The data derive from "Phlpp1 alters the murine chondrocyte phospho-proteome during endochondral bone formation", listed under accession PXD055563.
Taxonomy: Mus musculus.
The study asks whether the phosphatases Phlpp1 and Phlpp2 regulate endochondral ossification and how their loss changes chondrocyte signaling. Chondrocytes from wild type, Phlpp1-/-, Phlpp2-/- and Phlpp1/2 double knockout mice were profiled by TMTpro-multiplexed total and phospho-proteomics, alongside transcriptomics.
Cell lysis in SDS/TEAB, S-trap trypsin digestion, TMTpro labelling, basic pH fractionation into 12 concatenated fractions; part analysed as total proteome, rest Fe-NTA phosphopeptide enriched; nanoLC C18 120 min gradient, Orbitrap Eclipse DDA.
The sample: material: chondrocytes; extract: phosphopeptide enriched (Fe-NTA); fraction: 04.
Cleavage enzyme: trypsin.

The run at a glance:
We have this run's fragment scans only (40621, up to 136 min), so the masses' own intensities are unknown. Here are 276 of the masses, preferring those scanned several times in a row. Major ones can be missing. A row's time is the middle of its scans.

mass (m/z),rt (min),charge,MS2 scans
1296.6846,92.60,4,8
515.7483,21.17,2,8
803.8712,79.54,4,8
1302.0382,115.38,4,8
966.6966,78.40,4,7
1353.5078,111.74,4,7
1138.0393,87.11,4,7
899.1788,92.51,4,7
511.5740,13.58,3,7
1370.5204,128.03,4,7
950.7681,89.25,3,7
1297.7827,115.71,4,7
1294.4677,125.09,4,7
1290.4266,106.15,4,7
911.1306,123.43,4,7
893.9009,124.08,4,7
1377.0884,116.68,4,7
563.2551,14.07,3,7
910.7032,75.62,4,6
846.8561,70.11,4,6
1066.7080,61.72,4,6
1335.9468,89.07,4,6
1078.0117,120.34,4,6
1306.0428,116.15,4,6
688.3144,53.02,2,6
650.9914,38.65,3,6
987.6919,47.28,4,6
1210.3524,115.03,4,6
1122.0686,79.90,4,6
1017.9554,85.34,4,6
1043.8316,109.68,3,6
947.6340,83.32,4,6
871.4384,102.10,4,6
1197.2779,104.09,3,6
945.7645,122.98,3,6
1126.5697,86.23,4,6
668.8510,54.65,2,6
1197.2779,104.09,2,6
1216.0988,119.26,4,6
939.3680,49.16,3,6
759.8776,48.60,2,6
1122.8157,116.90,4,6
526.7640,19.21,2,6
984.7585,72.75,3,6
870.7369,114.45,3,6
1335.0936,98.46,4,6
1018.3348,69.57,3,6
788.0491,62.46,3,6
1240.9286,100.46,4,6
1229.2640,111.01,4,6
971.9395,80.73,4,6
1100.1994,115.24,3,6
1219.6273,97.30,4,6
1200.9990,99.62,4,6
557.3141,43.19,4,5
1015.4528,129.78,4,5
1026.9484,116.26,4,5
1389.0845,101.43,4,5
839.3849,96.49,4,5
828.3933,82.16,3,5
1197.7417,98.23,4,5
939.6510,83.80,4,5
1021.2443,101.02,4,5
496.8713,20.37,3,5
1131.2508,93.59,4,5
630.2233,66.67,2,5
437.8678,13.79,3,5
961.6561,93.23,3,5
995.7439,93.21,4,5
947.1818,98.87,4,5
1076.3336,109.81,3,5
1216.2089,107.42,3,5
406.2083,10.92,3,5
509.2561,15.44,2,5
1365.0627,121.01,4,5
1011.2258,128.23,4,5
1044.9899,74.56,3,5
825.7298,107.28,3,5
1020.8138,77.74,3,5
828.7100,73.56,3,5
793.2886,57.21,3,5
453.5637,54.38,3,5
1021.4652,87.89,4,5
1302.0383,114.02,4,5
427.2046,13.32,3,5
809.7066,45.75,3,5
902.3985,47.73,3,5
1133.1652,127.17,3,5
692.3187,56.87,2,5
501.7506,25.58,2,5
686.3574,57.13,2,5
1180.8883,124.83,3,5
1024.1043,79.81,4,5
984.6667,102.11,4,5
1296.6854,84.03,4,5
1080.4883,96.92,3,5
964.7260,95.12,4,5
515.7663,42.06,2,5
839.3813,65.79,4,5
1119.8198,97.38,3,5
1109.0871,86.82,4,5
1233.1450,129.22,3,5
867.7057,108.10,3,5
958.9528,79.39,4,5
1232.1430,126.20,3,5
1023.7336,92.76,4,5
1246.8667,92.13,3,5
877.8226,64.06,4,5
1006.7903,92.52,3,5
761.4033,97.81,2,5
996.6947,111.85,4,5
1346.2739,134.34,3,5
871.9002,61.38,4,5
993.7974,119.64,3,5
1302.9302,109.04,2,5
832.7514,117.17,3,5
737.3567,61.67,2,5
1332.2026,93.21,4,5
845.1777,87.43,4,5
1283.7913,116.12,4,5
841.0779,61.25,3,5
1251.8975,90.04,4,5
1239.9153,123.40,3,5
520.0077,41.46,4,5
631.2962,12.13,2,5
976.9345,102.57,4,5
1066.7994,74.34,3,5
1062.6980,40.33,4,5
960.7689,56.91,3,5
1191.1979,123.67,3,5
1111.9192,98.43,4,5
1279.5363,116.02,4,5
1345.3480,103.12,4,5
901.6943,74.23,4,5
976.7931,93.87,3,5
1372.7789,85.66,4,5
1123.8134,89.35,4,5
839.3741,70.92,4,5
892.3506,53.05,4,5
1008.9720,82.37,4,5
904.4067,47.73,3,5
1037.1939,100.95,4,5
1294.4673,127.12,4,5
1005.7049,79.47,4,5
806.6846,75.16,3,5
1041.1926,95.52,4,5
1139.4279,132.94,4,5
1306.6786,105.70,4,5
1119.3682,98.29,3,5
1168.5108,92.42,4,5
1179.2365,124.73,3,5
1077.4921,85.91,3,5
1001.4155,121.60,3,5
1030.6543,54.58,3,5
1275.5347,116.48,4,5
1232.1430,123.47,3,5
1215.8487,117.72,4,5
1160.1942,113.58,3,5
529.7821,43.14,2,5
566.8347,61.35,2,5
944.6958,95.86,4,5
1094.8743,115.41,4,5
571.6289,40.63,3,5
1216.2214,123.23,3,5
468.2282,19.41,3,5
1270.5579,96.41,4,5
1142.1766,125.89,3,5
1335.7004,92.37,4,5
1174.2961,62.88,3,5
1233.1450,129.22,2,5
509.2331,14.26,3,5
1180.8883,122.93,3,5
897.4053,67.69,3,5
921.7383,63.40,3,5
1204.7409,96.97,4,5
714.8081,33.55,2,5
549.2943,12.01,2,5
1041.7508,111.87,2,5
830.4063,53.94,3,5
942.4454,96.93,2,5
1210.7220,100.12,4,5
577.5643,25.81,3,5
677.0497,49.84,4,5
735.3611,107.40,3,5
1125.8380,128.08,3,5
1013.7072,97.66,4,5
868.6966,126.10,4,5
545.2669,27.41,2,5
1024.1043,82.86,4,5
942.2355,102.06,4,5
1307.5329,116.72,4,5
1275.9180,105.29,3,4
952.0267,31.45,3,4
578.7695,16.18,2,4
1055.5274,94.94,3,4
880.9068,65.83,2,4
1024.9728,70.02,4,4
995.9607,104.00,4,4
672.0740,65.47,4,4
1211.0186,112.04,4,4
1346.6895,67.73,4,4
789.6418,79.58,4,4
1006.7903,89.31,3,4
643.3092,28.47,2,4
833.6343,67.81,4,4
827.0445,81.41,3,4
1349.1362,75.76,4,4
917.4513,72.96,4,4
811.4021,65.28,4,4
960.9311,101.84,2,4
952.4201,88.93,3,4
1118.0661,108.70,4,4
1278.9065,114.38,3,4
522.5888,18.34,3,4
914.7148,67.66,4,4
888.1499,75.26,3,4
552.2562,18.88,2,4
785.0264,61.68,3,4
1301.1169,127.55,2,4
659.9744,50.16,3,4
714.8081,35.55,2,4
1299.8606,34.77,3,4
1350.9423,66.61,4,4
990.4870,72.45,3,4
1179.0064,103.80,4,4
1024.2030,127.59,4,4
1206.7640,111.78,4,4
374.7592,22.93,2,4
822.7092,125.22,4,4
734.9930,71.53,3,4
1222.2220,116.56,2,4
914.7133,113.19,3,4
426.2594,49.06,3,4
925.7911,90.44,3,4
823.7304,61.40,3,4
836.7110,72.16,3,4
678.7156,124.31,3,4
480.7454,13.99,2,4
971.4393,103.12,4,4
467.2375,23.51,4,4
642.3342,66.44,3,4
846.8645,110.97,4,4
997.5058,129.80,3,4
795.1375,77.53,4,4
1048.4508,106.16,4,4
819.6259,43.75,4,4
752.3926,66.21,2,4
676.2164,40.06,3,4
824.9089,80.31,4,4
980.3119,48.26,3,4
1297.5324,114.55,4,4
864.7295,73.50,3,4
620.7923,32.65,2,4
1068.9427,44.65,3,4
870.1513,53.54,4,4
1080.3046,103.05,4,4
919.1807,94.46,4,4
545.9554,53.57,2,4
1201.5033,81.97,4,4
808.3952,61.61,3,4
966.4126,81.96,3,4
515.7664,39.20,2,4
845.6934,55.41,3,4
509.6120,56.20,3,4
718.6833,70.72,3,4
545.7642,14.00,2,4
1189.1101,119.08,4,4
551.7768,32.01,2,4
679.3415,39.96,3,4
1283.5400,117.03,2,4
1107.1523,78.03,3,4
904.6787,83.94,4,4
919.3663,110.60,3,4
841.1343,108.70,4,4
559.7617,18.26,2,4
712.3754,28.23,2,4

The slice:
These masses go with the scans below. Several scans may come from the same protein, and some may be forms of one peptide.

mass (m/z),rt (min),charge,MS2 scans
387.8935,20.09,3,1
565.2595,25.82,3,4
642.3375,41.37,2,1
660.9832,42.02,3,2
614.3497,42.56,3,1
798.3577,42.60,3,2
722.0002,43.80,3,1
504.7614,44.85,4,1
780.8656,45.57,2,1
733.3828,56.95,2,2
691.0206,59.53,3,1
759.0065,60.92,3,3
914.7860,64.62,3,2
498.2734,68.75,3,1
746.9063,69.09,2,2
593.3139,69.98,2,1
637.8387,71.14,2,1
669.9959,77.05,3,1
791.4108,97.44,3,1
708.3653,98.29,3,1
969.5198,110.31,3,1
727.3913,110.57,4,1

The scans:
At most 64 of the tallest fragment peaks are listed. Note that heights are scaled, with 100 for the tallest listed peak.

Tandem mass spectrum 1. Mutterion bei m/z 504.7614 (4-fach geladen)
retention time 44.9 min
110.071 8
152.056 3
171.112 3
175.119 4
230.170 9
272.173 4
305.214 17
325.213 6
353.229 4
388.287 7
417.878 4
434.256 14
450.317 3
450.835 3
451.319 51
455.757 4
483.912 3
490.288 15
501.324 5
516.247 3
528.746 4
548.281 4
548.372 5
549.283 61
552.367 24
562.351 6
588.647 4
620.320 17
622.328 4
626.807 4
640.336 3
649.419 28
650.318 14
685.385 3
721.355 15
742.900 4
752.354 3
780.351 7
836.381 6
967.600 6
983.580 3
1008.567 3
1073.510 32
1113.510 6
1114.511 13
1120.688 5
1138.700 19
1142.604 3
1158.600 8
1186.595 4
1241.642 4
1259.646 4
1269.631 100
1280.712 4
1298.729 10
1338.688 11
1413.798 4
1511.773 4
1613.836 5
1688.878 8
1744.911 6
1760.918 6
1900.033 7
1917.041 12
Annotated peaks: 451.319 is y1 +K[TMTpro], 552.367 is y2 +T, 649.419 is y3 +P, 325.213 is y3²⁺, 434.256 is b1 +[TMTpro]-E, 549.283 is b2 +D, 620.320 is b3 +A, 780.351 is b4 +C[Carbamidomethyl], 1073.510 is b6 +HR, 1186.595 is b7 +L, 501.324 is y6-H3PO4²⁺, 1138.700 is y7-H3PO4, 1298.729 is y8-H3PO4, 685.385 is y9-H3PO4²⁺, 742.900 is y10-H3PO4²⁺, 528.746 is b6-NH3²⁺, 1269.631 is b8-H3PO4, 752.354 is a4, 1158.600 is a7, 110.071 is H immonium, 305.214 is tag ion
Candidate sequences:
1. [TMTpro]-EDAC[Carbamidomethyl]HRLT[Phospho]PTK[TMTpro] [almost certain, 99%]
Protein: Leucine-rich repeat and calponin homology domain-containing protein 1 (Lrch1, P62046)

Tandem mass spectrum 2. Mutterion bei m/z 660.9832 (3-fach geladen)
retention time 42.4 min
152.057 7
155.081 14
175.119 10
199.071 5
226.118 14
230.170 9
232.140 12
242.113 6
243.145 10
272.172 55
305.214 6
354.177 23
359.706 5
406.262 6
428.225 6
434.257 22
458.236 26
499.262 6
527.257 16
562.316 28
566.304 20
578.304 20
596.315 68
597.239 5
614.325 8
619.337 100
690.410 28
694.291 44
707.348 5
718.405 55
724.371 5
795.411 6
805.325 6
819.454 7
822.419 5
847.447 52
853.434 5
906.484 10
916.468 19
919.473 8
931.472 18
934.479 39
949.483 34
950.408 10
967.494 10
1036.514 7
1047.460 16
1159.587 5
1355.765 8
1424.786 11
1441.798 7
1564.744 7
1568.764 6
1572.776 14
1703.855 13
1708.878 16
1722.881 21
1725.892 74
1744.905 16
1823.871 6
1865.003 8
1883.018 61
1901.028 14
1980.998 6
Annotated peaks: 175.119 is y1 +R, 272.172 is y2 +P, 597.239 is y5 +ASS[Phospho], 694.291 is y6 +P, 950.408 is y9 +GAQ, 1047.460 is y10 +P, 434.257 is b1 +[TMTpro]-E, 562.316 is b2 +Q, 619.337 is b3 +G, 718.405 is b4 +V, 847.447 is b5 +E, 934.479 is b6 +S, 1159.587 is b9 +PGA, 428.225 is y4-H3PO4, 499.262 is y5-H3PO4, 596.315 is y6-H3PO4, 724.371 is y7-H3PO4, 805.325 is y7-NH3, 795.411 is y8-H3PO4, 949.483 is y10-H3PO4, 1036.514 is y11-H3PO4, 916.468 is b6-H2O, 406.262 is a1, 690.410 is a4, 819.454 is a5, 906.484 is a6, 155.081 is int(PG), 226.118 is int(QP), 242.113 is int(SPG), 354.177 is int(PGAQ), 305.214 is tag ion
Candidate sequences:
1. [TMTpro]-EQGVESPGAQPASS[Phospho]PR [highly likely, 90%]
2. [TMTpro]-EQGVESPGAQPAS[Phospho]SPR [less likely, 5%]
Protein: Alpha-taxilin (Txlna, Q6PAM1)

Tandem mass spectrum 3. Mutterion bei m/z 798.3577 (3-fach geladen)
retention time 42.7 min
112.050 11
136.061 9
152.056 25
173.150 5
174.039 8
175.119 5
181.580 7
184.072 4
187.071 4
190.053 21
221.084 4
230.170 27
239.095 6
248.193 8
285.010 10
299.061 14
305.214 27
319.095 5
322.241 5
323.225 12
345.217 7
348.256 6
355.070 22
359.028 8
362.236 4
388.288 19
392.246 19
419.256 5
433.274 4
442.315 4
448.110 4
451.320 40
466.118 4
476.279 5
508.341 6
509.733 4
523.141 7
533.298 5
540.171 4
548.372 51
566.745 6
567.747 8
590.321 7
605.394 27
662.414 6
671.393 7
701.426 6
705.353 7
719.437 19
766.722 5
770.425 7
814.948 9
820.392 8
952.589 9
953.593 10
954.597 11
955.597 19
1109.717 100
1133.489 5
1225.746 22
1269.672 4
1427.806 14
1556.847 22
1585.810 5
Annotated peaks: 451.320 is y1 +K[TMTpro], 548.372 is y2 +P, 605.394 is y3 +G, 662.414 is y4 +G, 719.437 is y5 +G, 362.236 is b1 +[TMTpro]-G, 419.256 is b2 +G, 476.279 is b3 +G, 533.298 is b4 +G, 590.321 is b5 +G, 305.214 is tag ion
Candidate sequences:
1. [TMTpro]-GGGGGNNS[Phospho]EDAEDEGGGPK[TMTpro] as its M+1 isotope [highly likely, 90%]
2. [TMTpro]-GGGGGN[Deamidated]NS[Phospho]EDAEDEGGGPK[TMTpro] [less likely, 5%]
Protein: Thioredoxin domain-containing protein 11 (Txndc11, Q8K2W3)

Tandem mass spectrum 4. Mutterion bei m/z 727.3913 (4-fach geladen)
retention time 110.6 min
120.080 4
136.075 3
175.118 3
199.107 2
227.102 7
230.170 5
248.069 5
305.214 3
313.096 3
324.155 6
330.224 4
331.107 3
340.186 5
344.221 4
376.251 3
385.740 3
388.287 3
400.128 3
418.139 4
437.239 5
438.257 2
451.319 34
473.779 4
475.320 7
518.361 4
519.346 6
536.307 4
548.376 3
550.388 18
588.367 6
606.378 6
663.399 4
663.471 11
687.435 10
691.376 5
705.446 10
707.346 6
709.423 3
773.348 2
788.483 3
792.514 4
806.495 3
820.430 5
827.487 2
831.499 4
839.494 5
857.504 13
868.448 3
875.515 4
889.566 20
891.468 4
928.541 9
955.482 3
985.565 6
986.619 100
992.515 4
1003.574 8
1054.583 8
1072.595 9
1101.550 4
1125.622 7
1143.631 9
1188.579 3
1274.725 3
Annotated peaks: 451.319 is y1 +K[TMTpro], 550.388 is y2 +V, 663.471 is y3 +L, 792.514 is y4 +E, 889.566 is y5 +P, 986.619 is y6 +P, 519.346 is b2 +[TMTpro]-TL, 606.378 is b3 +S, 705.446 is b4 +V, 806.495 is b5 +T, 1101.550 is b8 +S[Phospho]AG, 1188.579 is b9 +S, 588.367 is b3-H2O, 687.435 is b4-H2O, 788.483 is b5-H2O, 875.515 is b6-H3PO4, 955.482 is b6-H2O, 1003.574 is b8-H3PO4, 1274.725 is b11-H3PO4, 199.107 is int(PE-CO), 227.102 is int(PE), 248.069 is int(SC[Carbamidomethyl]), 324.155 is int(PPE), 340.186 is int(PEL), 437.239 is int(IPPE), 536.307 is int(PPELV), 305.214 is tag ion
Candidate sequences:
1. [TMTpro]-TLSVTS[Phospho]AGSALSC[Carbamidomethyl]STIPPELVK[TMTpro] [highly likely, 85%]
2. [TMTpro]-TLSVT[Phospho]SAGSALSC[Carbamidomethyl]STIPPELVK[TMTpro] [less likely, 10%]
Protein: Serine/threonine-protein kinase RIO2 (Riok2, Q9CQS5)

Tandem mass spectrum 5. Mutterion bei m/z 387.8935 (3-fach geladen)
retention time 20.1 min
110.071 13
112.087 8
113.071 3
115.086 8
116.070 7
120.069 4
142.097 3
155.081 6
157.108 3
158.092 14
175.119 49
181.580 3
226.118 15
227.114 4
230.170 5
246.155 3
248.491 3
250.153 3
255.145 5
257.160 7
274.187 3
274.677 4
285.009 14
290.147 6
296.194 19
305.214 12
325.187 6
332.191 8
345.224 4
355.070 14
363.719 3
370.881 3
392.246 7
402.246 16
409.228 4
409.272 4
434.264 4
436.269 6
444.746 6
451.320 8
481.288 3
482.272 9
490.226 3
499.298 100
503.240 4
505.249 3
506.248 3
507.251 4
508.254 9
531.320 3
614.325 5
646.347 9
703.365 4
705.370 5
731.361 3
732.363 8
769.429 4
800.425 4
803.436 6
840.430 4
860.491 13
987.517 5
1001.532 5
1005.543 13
Annotated peaks: 175.119 is y1 +R, 274.187 is y2 +V, 345.224 is y3 +A, 402.246 is y4 +G, 499.298 is y5 +P, 250.153 is y5²⁺, 614.325 is y6 +D, 392.246 is b1 +[TMTpro]-S, 274.677 is b2²⁺ +R, 332.191 is b3²⁺ +D, 409.228 is b5²⁺ +PG, 444.746 is b6²⁺ +A, 157.108 is y1-H2O, 158.092 is y1-NH3, 257.160 is y2-NH3, 482.272 is y5-NH3, 531.320 is b2-NH3, 646.347 is b3-NH3, 800.425 is b5-NH3, 155.081 is int(PG), 226.118 is int(PGA), 325.187 is int(PGAV), 112.087 is R-NH3 immonium, 305.214 is tag ion
Candidate sequences:
1. [TMTpro]-SRDPGAVR [almost certain, 99%]
Protein: DNA replication licensing factor MCM7 (Mcm7, Q61881)

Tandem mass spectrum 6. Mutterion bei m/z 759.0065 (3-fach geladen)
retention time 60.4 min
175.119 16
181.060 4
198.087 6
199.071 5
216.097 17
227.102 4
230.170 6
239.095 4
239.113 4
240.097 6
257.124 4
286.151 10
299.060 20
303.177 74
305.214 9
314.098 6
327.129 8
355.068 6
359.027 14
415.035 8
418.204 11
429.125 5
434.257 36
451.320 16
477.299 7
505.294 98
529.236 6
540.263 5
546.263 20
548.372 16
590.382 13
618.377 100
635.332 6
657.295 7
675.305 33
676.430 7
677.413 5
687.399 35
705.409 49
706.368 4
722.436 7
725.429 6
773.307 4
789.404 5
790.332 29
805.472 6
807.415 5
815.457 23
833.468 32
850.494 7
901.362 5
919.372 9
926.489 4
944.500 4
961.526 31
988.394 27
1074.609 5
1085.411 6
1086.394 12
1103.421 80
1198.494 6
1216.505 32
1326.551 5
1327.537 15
Annotated peaks: 175.119 is y1 +R, 303.177 is y2 +Q, 418.204 is y3 +D, 546.263 is y4 +Q, 675.305 is y5 +E, 790.332 is y6 +D, 919.372 is y7 +E, 434.257 is b1 +[TMTpro]-E, 505.294 is b2 +A, 618.377 is b3 +L, 705.409 is b4 +S, 833.468 is b5 +Q, 961.526 is b6 +Q, 1074.609 is b7 +L, 286.151 is y2-NH3, 529.236 is y4-NH3, 657.295 is y5-H2O, 773.307 is y6-NH3, 901.362 is y7-H2O, 988.394 is y8-H3PO4, 1103.421 is y9-H3PO4, 1216.505 is y10-H3PO4, 687.399 is b4-H2O, 815.457 is b5-H2O, 944.500 is b6-NH3, 477.299 is a2, 590.382 is a3, 677.413 is a4, 805.472 is a5, 198.087 is int(SQ-H2O), 216.097 is int(SQ), 257.124 is int(QQ), 305.214 is tag ion
Candidate sequences:
1. [TMTpro]-EALSQQLDS[Phospho]EDEQDQR [almost certain, 99%]
Protein: ADP-ribosylation factor-like protein 13B (Arl13b, Q640N2)

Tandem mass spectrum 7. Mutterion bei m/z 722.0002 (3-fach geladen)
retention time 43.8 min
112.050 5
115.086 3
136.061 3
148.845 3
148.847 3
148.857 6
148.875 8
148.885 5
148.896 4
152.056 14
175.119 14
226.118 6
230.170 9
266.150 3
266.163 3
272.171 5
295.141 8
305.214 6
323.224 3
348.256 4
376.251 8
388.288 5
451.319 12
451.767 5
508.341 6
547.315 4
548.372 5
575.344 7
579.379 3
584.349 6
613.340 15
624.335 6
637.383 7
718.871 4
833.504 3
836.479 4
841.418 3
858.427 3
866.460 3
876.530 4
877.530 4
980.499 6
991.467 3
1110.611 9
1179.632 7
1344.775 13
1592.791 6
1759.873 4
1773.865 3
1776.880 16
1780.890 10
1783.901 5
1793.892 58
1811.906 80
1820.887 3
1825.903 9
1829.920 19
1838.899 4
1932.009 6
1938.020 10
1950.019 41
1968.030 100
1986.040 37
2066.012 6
Annotated peaks: 175.119 is y1 +R, 613.340 is y5, 1110.611 is y9, 376.251 is b1 +[TMTpro]-A, 866.460 is y7-NH3, 980.499 is y8-NH3, 1179.632 is y10-H3PO4, 718.871 is y12-H3PO4²⁺, 348.256 is a1, 305.214 is tag ion
Candidate sequences:
1. [TMTpro]-ASS[Phospho]QES[Phospho]INNRPNNLR [about even, 55%]
2. [TMTpro]-AS[Phospho]SQES[Phospho]INNRPNNLR [less likely, 30%]
Protein: Potassium channel subfamily K member 10 (Kcnk10, Q8BUW1)

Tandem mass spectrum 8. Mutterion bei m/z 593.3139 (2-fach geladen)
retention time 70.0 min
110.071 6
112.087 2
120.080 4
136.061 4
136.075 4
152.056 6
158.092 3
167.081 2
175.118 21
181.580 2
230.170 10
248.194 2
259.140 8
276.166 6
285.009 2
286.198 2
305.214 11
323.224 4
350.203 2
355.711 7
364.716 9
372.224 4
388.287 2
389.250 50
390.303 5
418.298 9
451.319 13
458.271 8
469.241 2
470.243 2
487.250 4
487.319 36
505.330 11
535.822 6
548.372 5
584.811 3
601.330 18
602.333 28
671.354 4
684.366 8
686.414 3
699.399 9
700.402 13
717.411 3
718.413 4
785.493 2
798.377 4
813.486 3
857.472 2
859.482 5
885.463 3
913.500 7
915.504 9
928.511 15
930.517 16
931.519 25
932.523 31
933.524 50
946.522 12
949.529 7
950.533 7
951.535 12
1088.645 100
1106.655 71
Annotated peaks: 175.118 is y1 +R, 276.166 is y2 +T, 389.250 is y3 +L, 601.330 is y5 +PD, 418.298 is b1 +[TMTpro]-L, 158.092 is y1-NH3, 259.140 is y2-NH3, 372.224 is y3-NH3, 487.250 is y4-NH3, 487.319 is b2-H3PO4, 699.399 is b4-H3PO4, 390.303 is a1, 112.087 is R-NH3 immonium, 305.214 is tag ion
Candidate sequences:
1. [TMTpro]-LS[Phospho]PDLTR [almost certain, 99%]
Protein: Rho guanine nucleotide exchange factor 10-like protein (Arhgef10l, A2AWP8)

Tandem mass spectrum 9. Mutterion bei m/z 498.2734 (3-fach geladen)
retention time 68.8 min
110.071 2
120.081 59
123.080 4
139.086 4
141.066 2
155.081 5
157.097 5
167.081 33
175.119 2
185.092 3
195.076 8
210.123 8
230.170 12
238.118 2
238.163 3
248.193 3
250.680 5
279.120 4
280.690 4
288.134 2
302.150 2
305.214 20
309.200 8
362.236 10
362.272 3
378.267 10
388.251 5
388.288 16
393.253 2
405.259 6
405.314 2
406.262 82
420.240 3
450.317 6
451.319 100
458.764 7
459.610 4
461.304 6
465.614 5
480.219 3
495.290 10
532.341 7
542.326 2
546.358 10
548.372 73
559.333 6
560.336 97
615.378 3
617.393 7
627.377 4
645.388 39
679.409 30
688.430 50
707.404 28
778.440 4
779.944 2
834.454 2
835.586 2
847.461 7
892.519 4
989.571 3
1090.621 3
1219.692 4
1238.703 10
Annotated peaks: 451.319 is y1 +K[TMTpro], 548.372 is y2 +P, 406.262 is b1 +[TMTpro]-T, 560.336 is b3 +PG, 707.404 is b4 +F, 778.440 is b5 +A, 617.393 is y3-H3PO4, 309.200 is y3-H3PO4²⁺, 688.430 is y4-H3PO4, 892.519 is y6-H3PO4, 989.571 is y7-H3PO4, 495.290 is y7-H3PO4²⁺, 542.326 is b3-H2O, 847.461 is b6-H3PO4, 378.267 is a1, 532.341 is a3, 679.409 is a4, 465.614 is parent-H3PO4³⁺, 155.081 is int(PG), 302.150 is int(PGF), 120.081 is F immonium, 305.214 is tag ion
Candidate sequences:
1. [TMTpro]-TPGFAS[Phospho]PK[TMTpro] [almost certain, 99%]
Protein: Nuclear pore complex protein Nup153 (Nup153, E9Q3G8)

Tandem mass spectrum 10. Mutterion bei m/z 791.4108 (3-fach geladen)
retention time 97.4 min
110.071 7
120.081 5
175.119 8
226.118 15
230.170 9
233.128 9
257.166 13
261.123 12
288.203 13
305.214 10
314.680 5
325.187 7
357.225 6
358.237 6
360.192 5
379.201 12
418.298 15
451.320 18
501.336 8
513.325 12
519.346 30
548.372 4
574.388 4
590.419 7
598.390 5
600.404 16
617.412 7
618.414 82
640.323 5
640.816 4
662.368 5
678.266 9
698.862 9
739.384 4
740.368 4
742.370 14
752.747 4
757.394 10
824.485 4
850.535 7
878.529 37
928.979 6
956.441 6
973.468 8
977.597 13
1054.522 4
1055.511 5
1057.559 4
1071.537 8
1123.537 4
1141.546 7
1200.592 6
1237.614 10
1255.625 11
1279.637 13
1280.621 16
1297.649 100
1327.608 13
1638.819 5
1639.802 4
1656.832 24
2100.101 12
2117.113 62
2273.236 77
Annotated peaks: 175.119 is y1 +R, 418.298 is b1 +[TMTpro]-L, 519.346 is b2 +T, 618.414 is b3 +V, 878.529 is b5 +PY, 977.597 is b6 +V, 357.225 is y3-H3PO4, 513.325 is y4-H3PO4, 257.166 is y4-H3PO4²⁺, 314.680 is y5-H3PO4²⁺, 757.394 is y6-H3PO4, 379.201 is y6-H3PO4²⁺, 973.468 is y8-H3PO4, 1200.592 is y10-H3PO4, 1297.649 is y11-H3PO4, 698.862 is y12-H3PO4²⁺, 1656.832 is y14-H3PO4, 928.979 is y16-H3PO4²⁺, 501.336 is b2-H2O, 600.404 is b3-H2O, 590.419 is a3, 850.535 is a5, 226.118 is int(PQ), 233.128 is int(PY-CO), 261.123 is int(PY), 325.187 is int(VPQ), 360.192 is int(VPY), 305.214 is tag ion
Candidate sequences:
1. [TMTpro]-LTVPYVPQVTDEDRLS[Phospho]R [almost certain, 99%]
Protein: Protein EFR3 homolog A (Efr3a, Q8BG67)

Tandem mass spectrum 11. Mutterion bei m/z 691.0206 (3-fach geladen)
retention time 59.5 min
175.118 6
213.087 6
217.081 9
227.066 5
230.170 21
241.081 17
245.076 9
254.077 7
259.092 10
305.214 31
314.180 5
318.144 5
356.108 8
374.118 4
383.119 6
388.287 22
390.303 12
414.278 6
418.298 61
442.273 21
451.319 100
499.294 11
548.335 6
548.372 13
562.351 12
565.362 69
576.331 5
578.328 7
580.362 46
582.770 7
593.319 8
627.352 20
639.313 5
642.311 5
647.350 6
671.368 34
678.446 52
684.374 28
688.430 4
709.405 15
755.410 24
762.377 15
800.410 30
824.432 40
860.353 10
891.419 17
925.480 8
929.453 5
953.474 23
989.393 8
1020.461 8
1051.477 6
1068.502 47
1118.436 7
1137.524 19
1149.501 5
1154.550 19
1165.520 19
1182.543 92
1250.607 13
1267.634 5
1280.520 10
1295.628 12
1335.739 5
Annotated peaks: 451.319 is y1 +K[TMTpro], 565.362 is y2 +N, 678.446 is y3 +I, 442.273 is b1 +[TMTpro]-H, 499.294 is b2 +G, 627.352 is b3 +Q, 314.180 is b3²⁺, 684.374 is b4 +G, 755.410 is b5 +A, 1280.520 is b9, 548.335 is y2-NH3, 824.432 is b6-H3PO4, 953.474 is b7-H3PO4, 1068.502 is b8-H3PO4, 1182.543 is b9-H3PO4, 1295.628 is b10-H3PO4, 414.278 is a1, 217.081 is int(ED-CO), 227.066 is int(ED-H2O), 245.076 is int(ED), 305.214 is tag ion
Candidate sequences:
1. [TMTpro]-HGQGAS[Phospho]EDNIINK[TMTpro] [almost certain, 99%]
Protein: Potassium channel subfamily K member 10 (Kcnk10, Q8BUW1)

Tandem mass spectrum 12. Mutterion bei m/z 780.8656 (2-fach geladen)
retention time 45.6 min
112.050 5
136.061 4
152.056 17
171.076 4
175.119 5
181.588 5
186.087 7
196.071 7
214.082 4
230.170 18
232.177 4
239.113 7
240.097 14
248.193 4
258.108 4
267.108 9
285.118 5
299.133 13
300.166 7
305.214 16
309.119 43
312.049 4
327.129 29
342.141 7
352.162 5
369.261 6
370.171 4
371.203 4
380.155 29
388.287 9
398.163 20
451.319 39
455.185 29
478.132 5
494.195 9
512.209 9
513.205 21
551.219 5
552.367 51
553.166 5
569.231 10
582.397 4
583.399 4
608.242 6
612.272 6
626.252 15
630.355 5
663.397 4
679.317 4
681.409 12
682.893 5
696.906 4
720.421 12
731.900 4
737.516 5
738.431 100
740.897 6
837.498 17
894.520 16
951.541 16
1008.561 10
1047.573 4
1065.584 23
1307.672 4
Annotated peaks: 451.319 is y1 +K[TMTpro], 552.367 is y2 +T, 681.409 is y3 +E, 738.431 is y4 +G, 837.498 is y5 +V, 894.520 is y6 +G, 951.541 is y7 +G, 1008.561 is y8 +G, 1065.584 is y9 +G, 171.076 is b2 +[Acetyl]-AG, 258.108 is b3 +S, 553.166 is b6 +S[Phospho]AG, 663.397 is y3-H2O, 720.421 is y4-H2O, 1047.573 is y9-H2O, 240.097 is b3-H2O, 327.129 is b4-H3PO4, 398.163 is b5-H3PO4, 478.132 is b5-H2O, 455.185 is b6-H3PO4, 512.209 is b7-H3PO4, 569.231 is b8-H3PO4, 626.252 is b9-H3PO4, 186.087 is int(AGG), 305.214 is tag ion
Candidate sequences:
1. [Acetyl]-AGSS[Phospho]AGGGGVGETK[TMTpro] [more likely than not, 65%]
2. [Acetyl]-AGS[Phospho]SAGGGGVGETK[TMTpro] [less likely, 35%]
Protein: Segment polarity protein dishevelled homolog DVL-2 (Dvl2, Q60838)

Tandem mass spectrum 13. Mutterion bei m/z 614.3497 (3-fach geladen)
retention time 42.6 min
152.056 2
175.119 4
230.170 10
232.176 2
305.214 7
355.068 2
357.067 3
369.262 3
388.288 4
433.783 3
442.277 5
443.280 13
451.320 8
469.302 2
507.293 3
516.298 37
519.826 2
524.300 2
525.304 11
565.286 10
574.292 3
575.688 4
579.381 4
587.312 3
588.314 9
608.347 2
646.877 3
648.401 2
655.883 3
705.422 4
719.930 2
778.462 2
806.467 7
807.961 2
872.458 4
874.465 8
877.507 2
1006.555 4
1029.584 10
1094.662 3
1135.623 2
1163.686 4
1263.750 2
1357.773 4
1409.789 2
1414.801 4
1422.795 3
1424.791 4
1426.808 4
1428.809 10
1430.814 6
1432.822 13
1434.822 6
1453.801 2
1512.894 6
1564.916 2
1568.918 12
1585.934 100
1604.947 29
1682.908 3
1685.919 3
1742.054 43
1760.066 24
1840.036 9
Annotated peaks: 451.320 is y1 +K[TMTpro], 579.381 is y2 +Q, 369.262 is b1²⁺ +[TMTpro]-K[TMTpro], 433.783 is b2²⁺ +E, 469.302 is b3²⁺ +A, 519.826 is b4²⁺ +T, 648.401 is y3-H3PO4, 705.422 is y4-H3PO4, 806.467 is y5-H3PO4, 877.507 is y6-H3PO4, 1006.555 is y7-H3PO4, 646.877 is b7-H3PO4²⁺, 608.347 is parent-H2O³⁺, 305.214 is tag ion
Candidate sequences:
1. [TMTpro]-K[TMTpro]EATGS[Phospho]QK[TMTpro] [highly likely, 90%]
Protein: ATP-binding cassette sub-family C member 5 (Abcc5, Q9R1X5)

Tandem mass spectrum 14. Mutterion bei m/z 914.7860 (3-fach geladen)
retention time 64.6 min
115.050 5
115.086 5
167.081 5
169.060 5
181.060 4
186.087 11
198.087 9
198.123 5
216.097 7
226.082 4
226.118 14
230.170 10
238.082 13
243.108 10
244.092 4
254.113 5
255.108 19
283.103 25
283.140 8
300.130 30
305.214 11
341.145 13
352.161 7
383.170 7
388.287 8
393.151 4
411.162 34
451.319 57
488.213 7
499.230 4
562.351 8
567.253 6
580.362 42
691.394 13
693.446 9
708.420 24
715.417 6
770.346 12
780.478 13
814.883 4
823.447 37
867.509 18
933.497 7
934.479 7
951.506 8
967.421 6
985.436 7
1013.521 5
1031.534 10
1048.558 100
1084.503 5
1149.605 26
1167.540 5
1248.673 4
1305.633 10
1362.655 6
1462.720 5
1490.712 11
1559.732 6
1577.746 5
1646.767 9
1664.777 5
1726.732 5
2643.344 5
Annotated peaks: 451.319 is y1 +K[TMTpro], 580.362 is y2 +E, 693.446 is y3 +L, 780.478 is y4 +S, 867.509 is y5 +S, 562.351 is y2-H2O, 715.417 is b4-H2O, 1305.633 is b10-H3PO4, 1362.655 is b11-H3PO4, 1490.712 is b12-H3PO4, 1577.746 is b13-H3PO4, 1664.777 is b14-H3PO4, 305.214 is tag ion
Candidate sequences:
1. [TMTpro]-RANSEASS[Phospho]SEGQSSLSSLEK[TMTpro] [less likely, 30%]
2. [TMTpro]-RANSEAS[Phospho]SSEGQSSLSSLEK[TMTpro] [less likely, 30%]
3. [TMTpro]-RANSEASSS[Phospho]EGQSSLSSLEK[TMTpro] [less likely, 25%]
4. [TMTpro]-RANSEASSSEGQS[Phospho]SLSSLEK[TMTpro] [less likely, 5%]
Protein: Transcription factor Gibbin (Ahdc1, Q6PAL7)

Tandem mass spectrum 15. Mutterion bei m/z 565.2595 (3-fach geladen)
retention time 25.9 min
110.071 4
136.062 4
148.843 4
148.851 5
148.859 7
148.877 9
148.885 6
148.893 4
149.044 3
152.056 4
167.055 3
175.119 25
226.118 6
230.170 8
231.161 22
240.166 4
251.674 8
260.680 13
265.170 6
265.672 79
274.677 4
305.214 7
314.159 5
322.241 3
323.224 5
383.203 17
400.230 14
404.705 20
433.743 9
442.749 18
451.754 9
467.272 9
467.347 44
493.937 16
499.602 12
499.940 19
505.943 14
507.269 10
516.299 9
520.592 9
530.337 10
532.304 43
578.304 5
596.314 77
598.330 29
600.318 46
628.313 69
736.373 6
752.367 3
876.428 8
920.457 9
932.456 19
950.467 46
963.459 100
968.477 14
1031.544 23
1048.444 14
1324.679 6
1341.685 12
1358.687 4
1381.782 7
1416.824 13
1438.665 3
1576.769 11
Annotated peaks: no assignments
Candidate sequences: unknown

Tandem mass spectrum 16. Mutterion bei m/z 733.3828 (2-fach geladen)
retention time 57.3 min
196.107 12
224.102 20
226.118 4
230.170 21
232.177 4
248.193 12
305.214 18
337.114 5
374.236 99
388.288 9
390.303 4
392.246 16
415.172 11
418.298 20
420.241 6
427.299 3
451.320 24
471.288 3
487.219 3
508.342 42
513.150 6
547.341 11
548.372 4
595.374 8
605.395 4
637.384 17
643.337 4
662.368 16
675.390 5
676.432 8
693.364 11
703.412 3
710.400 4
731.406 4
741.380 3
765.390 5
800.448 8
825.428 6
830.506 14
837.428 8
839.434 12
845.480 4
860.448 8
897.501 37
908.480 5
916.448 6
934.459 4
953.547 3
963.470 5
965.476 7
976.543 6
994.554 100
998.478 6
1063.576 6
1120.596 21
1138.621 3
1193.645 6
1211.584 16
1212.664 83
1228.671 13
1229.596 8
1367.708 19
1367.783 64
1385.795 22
Annotated peaks: 451.320 is y1 +K[TMTpro], 508.342 is y2 +G, 637.384 is y3 +E, 800.448 is y4 +Y, 897.501 is y5 +P, 994.554 is y6 +P, 976.543 is y6-H2O, 471.288 is b2-H3PO4, 731.406 is b4-H3PO4, 860.448 is b5-H3PO4, 487.219 is int(PPYE), 305.214 is tag ion
Candidate sequences:
1. [TMTpro]-S[Phospho]PPYEGK[TMTpro] [almost certain, 99%]
Protein: Transcription factor Gibbin (Ahdc1, Q6PAL7)

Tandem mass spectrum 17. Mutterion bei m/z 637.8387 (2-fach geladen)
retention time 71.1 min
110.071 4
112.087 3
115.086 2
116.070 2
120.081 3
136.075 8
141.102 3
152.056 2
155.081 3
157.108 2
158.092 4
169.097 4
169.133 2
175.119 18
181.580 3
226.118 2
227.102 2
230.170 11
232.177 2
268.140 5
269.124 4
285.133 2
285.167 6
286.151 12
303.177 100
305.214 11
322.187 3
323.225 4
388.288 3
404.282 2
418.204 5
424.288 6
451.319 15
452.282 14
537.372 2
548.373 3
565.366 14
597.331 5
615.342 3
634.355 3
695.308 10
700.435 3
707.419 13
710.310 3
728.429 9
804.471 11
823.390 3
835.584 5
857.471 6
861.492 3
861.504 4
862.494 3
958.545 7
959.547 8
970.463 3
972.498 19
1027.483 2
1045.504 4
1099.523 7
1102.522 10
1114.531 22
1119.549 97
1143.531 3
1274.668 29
Annotated peaks: 175.119 is y1 +R, 303.177 is y2 +Q, 418.204 is y3 +D, 710.310 is y5 +YE, 823.390 is y6 +L, 452.282 is b1 +[TMTpro]-F, 565.366 is b2 +L, 728.429 is b3 +Y, 857.471 is b4 +E, 972.498 is b5 +D, 157.108 is y1-H2O, 158.092 is y1-NH3, 285.167 is y2-H2O, 286.151 is y2-NH3, 424.288 is a1, 537.372 is a2, 700.435 is a3, 1274.668 is parent, 112.087 is R-NH3 immonium, 120.081 is F immonium, 136.075 is Y immonium, 305.214 is tag ion
Candidate sequences:
1. [TMTpro]-FLYEDQR [almost certain, 99%]
Protein: Collagen alpha-2(XI) chain (Col11a2, Q64739)

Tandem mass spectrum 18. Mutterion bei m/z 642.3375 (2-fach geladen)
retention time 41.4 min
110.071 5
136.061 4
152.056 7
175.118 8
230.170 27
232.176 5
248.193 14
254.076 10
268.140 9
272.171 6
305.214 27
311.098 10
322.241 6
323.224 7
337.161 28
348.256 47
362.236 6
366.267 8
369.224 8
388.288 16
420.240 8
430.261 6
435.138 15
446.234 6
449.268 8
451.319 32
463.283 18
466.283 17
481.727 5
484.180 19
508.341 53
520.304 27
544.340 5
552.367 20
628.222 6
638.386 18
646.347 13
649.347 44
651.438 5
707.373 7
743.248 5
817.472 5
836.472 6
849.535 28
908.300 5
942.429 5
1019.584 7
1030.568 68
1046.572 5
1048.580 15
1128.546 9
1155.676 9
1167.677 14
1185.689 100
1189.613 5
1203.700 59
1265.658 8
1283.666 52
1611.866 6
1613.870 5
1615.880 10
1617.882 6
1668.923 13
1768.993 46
Annotated peaks: 175.118 is y1 +R, 272.171 is y2 +P, 369.224 is y3 +P, 463.283 is b2 +[TMTpro]-SA, 817.472 is b6-H3PO4, 1283.666 is parent, 305.214 is tag ion
Candidate sequences:
1. [TMTpro]-SAS[Phospho]TALPPR [less likely, 25%]
2. [TMTpro]-SAST[Phospho]ALPPR [less likely, 20%]
Protein: Endoplasmic reticulum-Golgi intermediate compartment protein 2 (Ergic2, Q9CR89), if the peptide is right

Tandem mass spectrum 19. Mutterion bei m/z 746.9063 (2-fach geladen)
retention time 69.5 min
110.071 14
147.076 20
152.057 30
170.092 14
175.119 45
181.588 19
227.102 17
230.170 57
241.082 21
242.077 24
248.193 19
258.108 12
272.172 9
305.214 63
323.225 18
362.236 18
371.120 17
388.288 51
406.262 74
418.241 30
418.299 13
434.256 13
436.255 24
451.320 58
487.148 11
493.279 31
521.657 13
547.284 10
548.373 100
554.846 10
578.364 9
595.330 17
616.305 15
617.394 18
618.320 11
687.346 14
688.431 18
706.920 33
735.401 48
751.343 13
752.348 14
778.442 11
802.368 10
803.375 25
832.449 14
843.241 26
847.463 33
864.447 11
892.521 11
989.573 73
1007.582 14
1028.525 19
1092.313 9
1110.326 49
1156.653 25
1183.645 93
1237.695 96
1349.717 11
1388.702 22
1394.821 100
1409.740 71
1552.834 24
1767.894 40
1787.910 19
Same neutral mass as scan 9, at another charge. Recurring here: that scan's b1, b5, y1 and y2.
Annotated peaks: 451.320 is y1 +K[TMTpro], 548.373 is y2 +P, 406.262 is b1 +[TMTpro]-T, 778.442 is b5, 617.394 is y3-H3PO4, 688.431 is y4-H3PO4, 892.521 is y6-H3PO4, 989.573 is y7-H3PO4, 847.463 is b6-H3PO4, 305.214 is tag ion
Candidate sequences:
1. [TMTpro]-TPGFAS[Phospho]PK[TMTpro] [almost certain, 99%]
Protein: Nuclear pore complex protein Nup153 (Nup153, E9Q3G8)

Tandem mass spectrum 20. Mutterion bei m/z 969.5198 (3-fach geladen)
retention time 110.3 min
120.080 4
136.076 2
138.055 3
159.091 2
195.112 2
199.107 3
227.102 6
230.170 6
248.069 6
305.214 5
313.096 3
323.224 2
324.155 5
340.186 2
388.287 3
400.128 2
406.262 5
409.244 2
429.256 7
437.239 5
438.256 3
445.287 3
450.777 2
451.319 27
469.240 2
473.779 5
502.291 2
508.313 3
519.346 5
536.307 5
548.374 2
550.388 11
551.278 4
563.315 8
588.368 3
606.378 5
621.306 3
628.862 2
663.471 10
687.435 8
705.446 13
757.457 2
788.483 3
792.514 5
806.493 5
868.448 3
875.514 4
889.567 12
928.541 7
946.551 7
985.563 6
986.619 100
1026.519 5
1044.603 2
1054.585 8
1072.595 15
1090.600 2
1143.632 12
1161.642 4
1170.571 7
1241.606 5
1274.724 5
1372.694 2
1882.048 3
The same neutral mass as scan 4, at another charge and at about the same time. Shared peaks include that scan's b4, b5, y1, y2, y3, y4, y5 and y6.
Annotated peaks: 451.319 is y1 +K[TMTpro], 550.388 is y2 +V, 663.471 is y3 +L, 792.514 is y4 +E, 889.567 is y5 +P, 445.287 is y5²⁺, 986.619 is y6 +P, 406.262 is b1 +[TMTpro]-T, 519.346 is b2 +L, 606.378 is b3 +S, 705.446 is b4 +V, 806.493 is b5 +T, 1372.694 is b11, 588.368 is b3-H2O, 687.435 is b4-H2O, 788.483 is b5-H2O, 875.514 is b6-H3PO4, 946.551 is b7-H3PO4, 1026.519 is b7-H2O, 1090.600 is b9-H3PO4, 1170.571 is b9-H2O, 1161.642 is b10-H3PO4, 1241.606 is b10-H2O, 1274.724 is b11-H3PO4, 195.112 is int(PP), 199.107 is int(PE-CO), 227.102 is int(PE), 248.069 is int(SC[Carbamidomethyl]), 324.155 is int(PPE), 340.186 is int(PEL), 409.244 is int(TIPP), 437.239 is int(IPPE), 536.307 is int(PPELV), 305.214 is tag ion
Candidate sequences:
1. [TMTpro]-TLSVTS[Phospho]AGSALSC[Carbamidomethyl]STIPPELVK[TMTpro] [highly likely, 85%]
2. [TMTpro]-TLSVT[Phospho]SAGSALSC[Carbamidomethyl]STIPPELVK[TMTpro] [less likely, 15%]
Protein: Serine/threonine-protein kinase RIO2 (Riok2, Q9CQS5)

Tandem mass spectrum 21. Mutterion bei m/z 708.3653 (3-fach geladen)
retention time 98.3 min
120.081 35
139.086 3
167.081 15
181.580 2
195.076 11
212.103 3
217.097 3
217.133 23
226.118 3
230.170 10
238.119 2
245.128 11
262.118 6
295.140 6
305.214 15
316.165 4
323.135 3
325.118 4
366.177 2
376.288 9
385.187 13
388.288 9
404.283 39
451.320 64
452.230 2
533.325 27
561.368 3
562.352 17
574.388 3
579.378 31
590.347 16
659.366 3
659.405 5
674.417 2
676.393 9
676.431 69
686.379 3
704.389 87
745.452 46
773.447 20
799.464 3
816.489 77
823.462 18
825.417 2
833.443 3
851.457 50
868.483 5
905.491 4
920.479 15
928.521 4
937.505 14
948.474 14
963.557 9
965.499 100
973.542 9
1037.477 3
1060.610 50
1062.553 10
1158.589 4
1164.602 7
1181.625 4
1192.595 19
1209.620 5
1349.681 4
Annotated peaks: 451.320 is y1 +K[TMTpro], 579.378 is y2 +Q, 676.431 is y3 +P, 1158.589 is y7, 404.283 is b1 +[TMTpro]-V, 533.325 is b2 +E, 590.347 is b3 +G, 704.389 is b4 +N, 851.457 is b5 +F, 965.499 is b6 +N, 1062.553 is b7 +P, 1209.620 is b8 +F, 561.368 is y2-H2O, 659.405 is y3-NH3, 745.452 is y4-H3PO4, 825.417 is y4-H2O, 816.489 is y5-H3PO4, 963.557 is y6-H3PO4, 1060.610 is y7-H3PO4, 686.379 is b4-H2O, 833.443 is b5-H2O, 948.474 is b6-NH3, 1192.595 is b8-NH3, 1349.681 is b10-H3PO4, 376.288 is a1, 562.352 is a3, 676.393 is a4, 823.462 is a5, 937.505 is a6, 1181.625 is a8, 212.103 is int(NP), 217.133 is int(PF-CO), 226.118 is int(PQ), 245.128 is int(PF), 262.118 is int(NF), 316.165 is int(PFA), 120.081 is F immonium, 305.214 is tag ion
Candidate sequences:
1. [TMTpro]-VEGNFNPFAS[Phospho]PQK[TMTpro] [almost certain, 99%]
Protein: Protein ILRUN (Ilrun, Q3TT38)

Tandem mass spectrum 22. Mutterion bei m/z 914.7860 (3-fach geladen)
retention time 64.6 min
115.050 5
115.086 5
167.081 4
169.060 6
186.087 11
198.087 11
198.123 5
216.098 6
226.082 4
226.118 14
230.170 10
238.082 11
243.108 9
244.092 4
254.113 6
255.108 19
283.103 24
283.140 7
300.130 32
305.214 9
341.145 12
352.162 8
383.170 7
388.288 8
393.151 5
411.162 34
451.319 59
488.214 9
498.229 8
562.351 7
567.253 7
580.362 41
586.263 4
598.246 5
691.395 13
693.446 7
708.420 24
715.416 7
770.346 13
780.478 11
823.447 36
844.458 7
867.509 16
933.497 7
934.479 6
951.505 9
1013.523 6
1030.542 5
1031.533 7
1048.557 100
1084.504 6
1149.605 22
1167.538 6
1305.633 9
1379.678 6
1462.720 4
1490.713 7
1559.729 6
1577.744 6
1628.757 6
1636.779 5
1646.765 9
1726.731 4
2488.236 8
Annotated peaks: 451.319 is y1 +K[TMTpro], 580.362 is y2 +E, 693.446 is y3 +L, 780.478 is y4 +S, 867.509 is y5 +S, 562.351 is y2-H2O, 715.416 is b4-H2O, 844.458 is b5-H2O, 1305.633 is b10-H3PO4, 1490.713 is b12-H3PO4, 1577.744 is b13-H3PO4, 305.214 is tag ion
Candidate sequences:
1. [TMTpro]-RANSEASS[Phospho]SEGQSSLSSLEK[TMTpro] [less likely, 25%]
2. [TMTpro]-RANSEAS[Phospho]SSEGQSSLSSLEK[TMTpro] [less likely, 20%]
3. [TMTpro]-RANSEASSS[Phospho]EGQSSLSSLEK[TMTpro] [less likely, 20%]
4. [TMTpro]-RANSEASSSEGQS[Phospho]SLSSLEK[TMTpro] [less likely, 15%]
Protein: Transcription factor Gibbin (Ahdc1, Q6PAL7), if the peptide is right

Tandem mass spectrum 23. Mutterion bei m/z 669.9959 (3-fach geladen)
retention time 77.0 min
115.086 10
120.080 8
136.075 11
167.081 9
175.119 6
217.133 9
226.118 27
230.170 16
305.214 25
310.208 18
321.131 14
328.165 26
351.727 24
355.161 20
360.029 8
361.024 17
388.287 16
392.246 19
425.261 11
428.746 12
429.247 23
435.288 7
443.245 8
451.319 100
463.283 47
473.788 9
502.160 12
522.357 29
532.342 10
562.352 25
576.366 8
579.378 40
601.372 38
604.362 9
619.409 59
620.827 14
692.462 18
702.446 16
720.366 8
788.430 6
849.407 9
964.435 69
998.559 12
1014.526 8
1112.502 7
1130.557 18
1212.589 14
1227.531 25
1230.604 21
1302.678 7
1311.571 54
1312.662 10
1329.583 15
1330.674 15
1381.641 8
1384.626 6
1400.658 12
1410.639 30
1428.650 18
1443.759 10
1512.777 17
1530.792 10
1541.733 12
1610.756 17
Annotated peaks: 451.319 is y1 +K[TMTpro], 522.357 is y2 +A, 619.409 is y3 +P, 310.208 is y3²⁺, 392.246 is b1 +[TMTpro]-S, 463.283 is b2 +A, 720.366 is b4 +PC[Carbamidomethyl], 849.407 is b5 +E, 964.435 is b6 +D, 702.446 is y4-H3PO4, 351.727 is y4-H3PO4²⁺, 425.261 is y5-H3PO4²⁺, 473.788 is y6-H3PO4²⁺, 435.288 is a2, 532.342 is a3, 502.160 is int(PC[Carbamidomethyl]ED), 120.080 is F immonium, 305.214 is tag ion
Candidate sequences:
1. [TMTpro]-SAPC[Carbamidomethyl]EDPFT[Phospho]PAK[TMTpro] [almost certain, 99%]
Protein: Nuclear pore complex protein Nup153 (Nup153, E9Q3G8)

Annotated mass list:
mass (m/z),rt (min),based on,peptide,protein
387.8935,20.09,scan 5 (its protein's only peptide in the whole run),[TMTpro]-SRDPGAVR,Mcm7 (rests on one peptide)
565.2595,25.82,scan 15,unassigned,-
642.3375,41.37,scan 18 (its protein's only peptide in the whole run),[TMTpro]-SAS[Phospho]TALPPR (only a guess),"Ergic2, if the peptide is right (rests on one peptide)"
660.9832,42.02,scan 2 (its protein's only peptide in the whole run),[TMTpro]-EQGVESPGAQPASS[Phospho]PR (site uncertain),Txlna (rests on one peptide)
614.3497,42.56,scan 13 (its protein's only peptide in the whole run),[TMTpro]-K[TMTpro]EATGS[Phospho]QK[TMTpro],Abcc5 (rests on one peptide)
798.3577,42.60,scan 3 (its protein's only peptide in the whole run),[TMTpro]-GGGGGNNS[Phospho]EDAEDEGGGPK[TMTpro] as its M+1 isotope,Txndc11 (rests on one peptide)
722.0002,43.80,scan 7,[TMTpro]-ASS[Phospho]QES[Phospho]INNRPNNLR (site uncertain),Kcnk10
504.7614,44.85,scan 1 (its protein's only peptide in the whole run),[TMTpro]-EDAC[Carbamidomethyl]HRLT[Phospho]PTK[TMTpro],Lrch1 (rests on one peptide)
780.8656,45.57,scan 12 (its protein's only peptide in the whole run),[Acetyl]-AGSS[Phospho]AGGGGVGETK[TMTpro] (site uncertain),Dvl2 (rests on one peptide)
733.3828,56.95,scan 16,[TMTpro]-S[Phospho]PPYEGK[TMTpro],Ahdc1
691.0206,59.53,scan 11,[TMTpro]-HGQGAS[Phospho]EDNIINK[TMTpro],Kcnk10
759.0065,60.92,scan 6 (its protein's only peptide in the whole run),[TMTpro]-EALSQQLDS[Phospho]EDEQDQR,Arl13b (rests on one peptide)
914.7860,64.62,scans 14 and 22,[TMTpro]-RANSEASS[Phospho]SEGQSSLSSLEK[TMTpro] (site uncertain),Ahdc1
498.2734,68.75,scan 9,[TMTpro]-TPGFAS[Phospho]PK[TMTpro],Nup153
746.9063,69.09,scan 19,[TMTpro]-TPGFAS[Phospho]PK[TMTpro],Nup153
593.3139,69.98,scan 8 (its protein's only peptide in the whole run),[TMTpro]-LS[Phospho]PDLTR,Arhgef10l (rests on one peptide)
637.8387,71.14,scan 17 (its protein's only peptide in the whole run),[TMTpro]-FLYEDQR,Col11a2 (rests on one peptide)
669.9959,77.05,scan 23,[TMTpro]-SAPC[Carbamidomethyl]EDPFT[Phospho]PAK[TMTpro],Nup153
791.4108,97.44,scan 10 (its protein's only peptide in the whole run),[TMTpro]-LTVPYVPQVTDEDRLS[Phospho]R,Efr3a (rests on one peptide)
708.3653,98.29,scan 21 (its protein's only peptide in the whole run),[TMTpro]-VEGNFNPFAS[Phospho]PQK[TMTpro],Ilrun (rests on one peptide)
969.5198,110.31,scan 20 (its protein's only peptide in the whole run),[TMTpro]-TLSVTS[Phospho]AGSALSC[Carbamidomethyl]STIPPELVK[TMTpro] (site uncertain),Riok2 (rests on one peptide)
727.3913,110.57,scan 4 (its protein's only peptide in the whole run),[TMTpro]-TLSVTS[Phospho]AGSALSC[Carbamidomethyl]STIPPELVK[TMTpro] (site uncertain),Riok2 (rests on one peptide)

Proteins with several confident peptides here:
- Scans 7 and 11: 2 peptides of Potassium channel subfamily K member 10 (Kcnk10, Q8BUW1). These scans cover residues 407-421 and 431-443 of its 535 residues.
- Scans 9, 19 and 23: 2 peptides of Nuclear pore complex protein Nup153 (Nup153, E9Q3G8). These scans cover residues 586-597 and 610-617 of its 1462 residues.
- Scans 14 and 16: 2 peptides of Transcription factor Gibbin (Ahdc1, Q6PAL7). These scans cover residues 1177-1196 and 1467-1473 of its 1594 residues. Scan 22 may belong here too.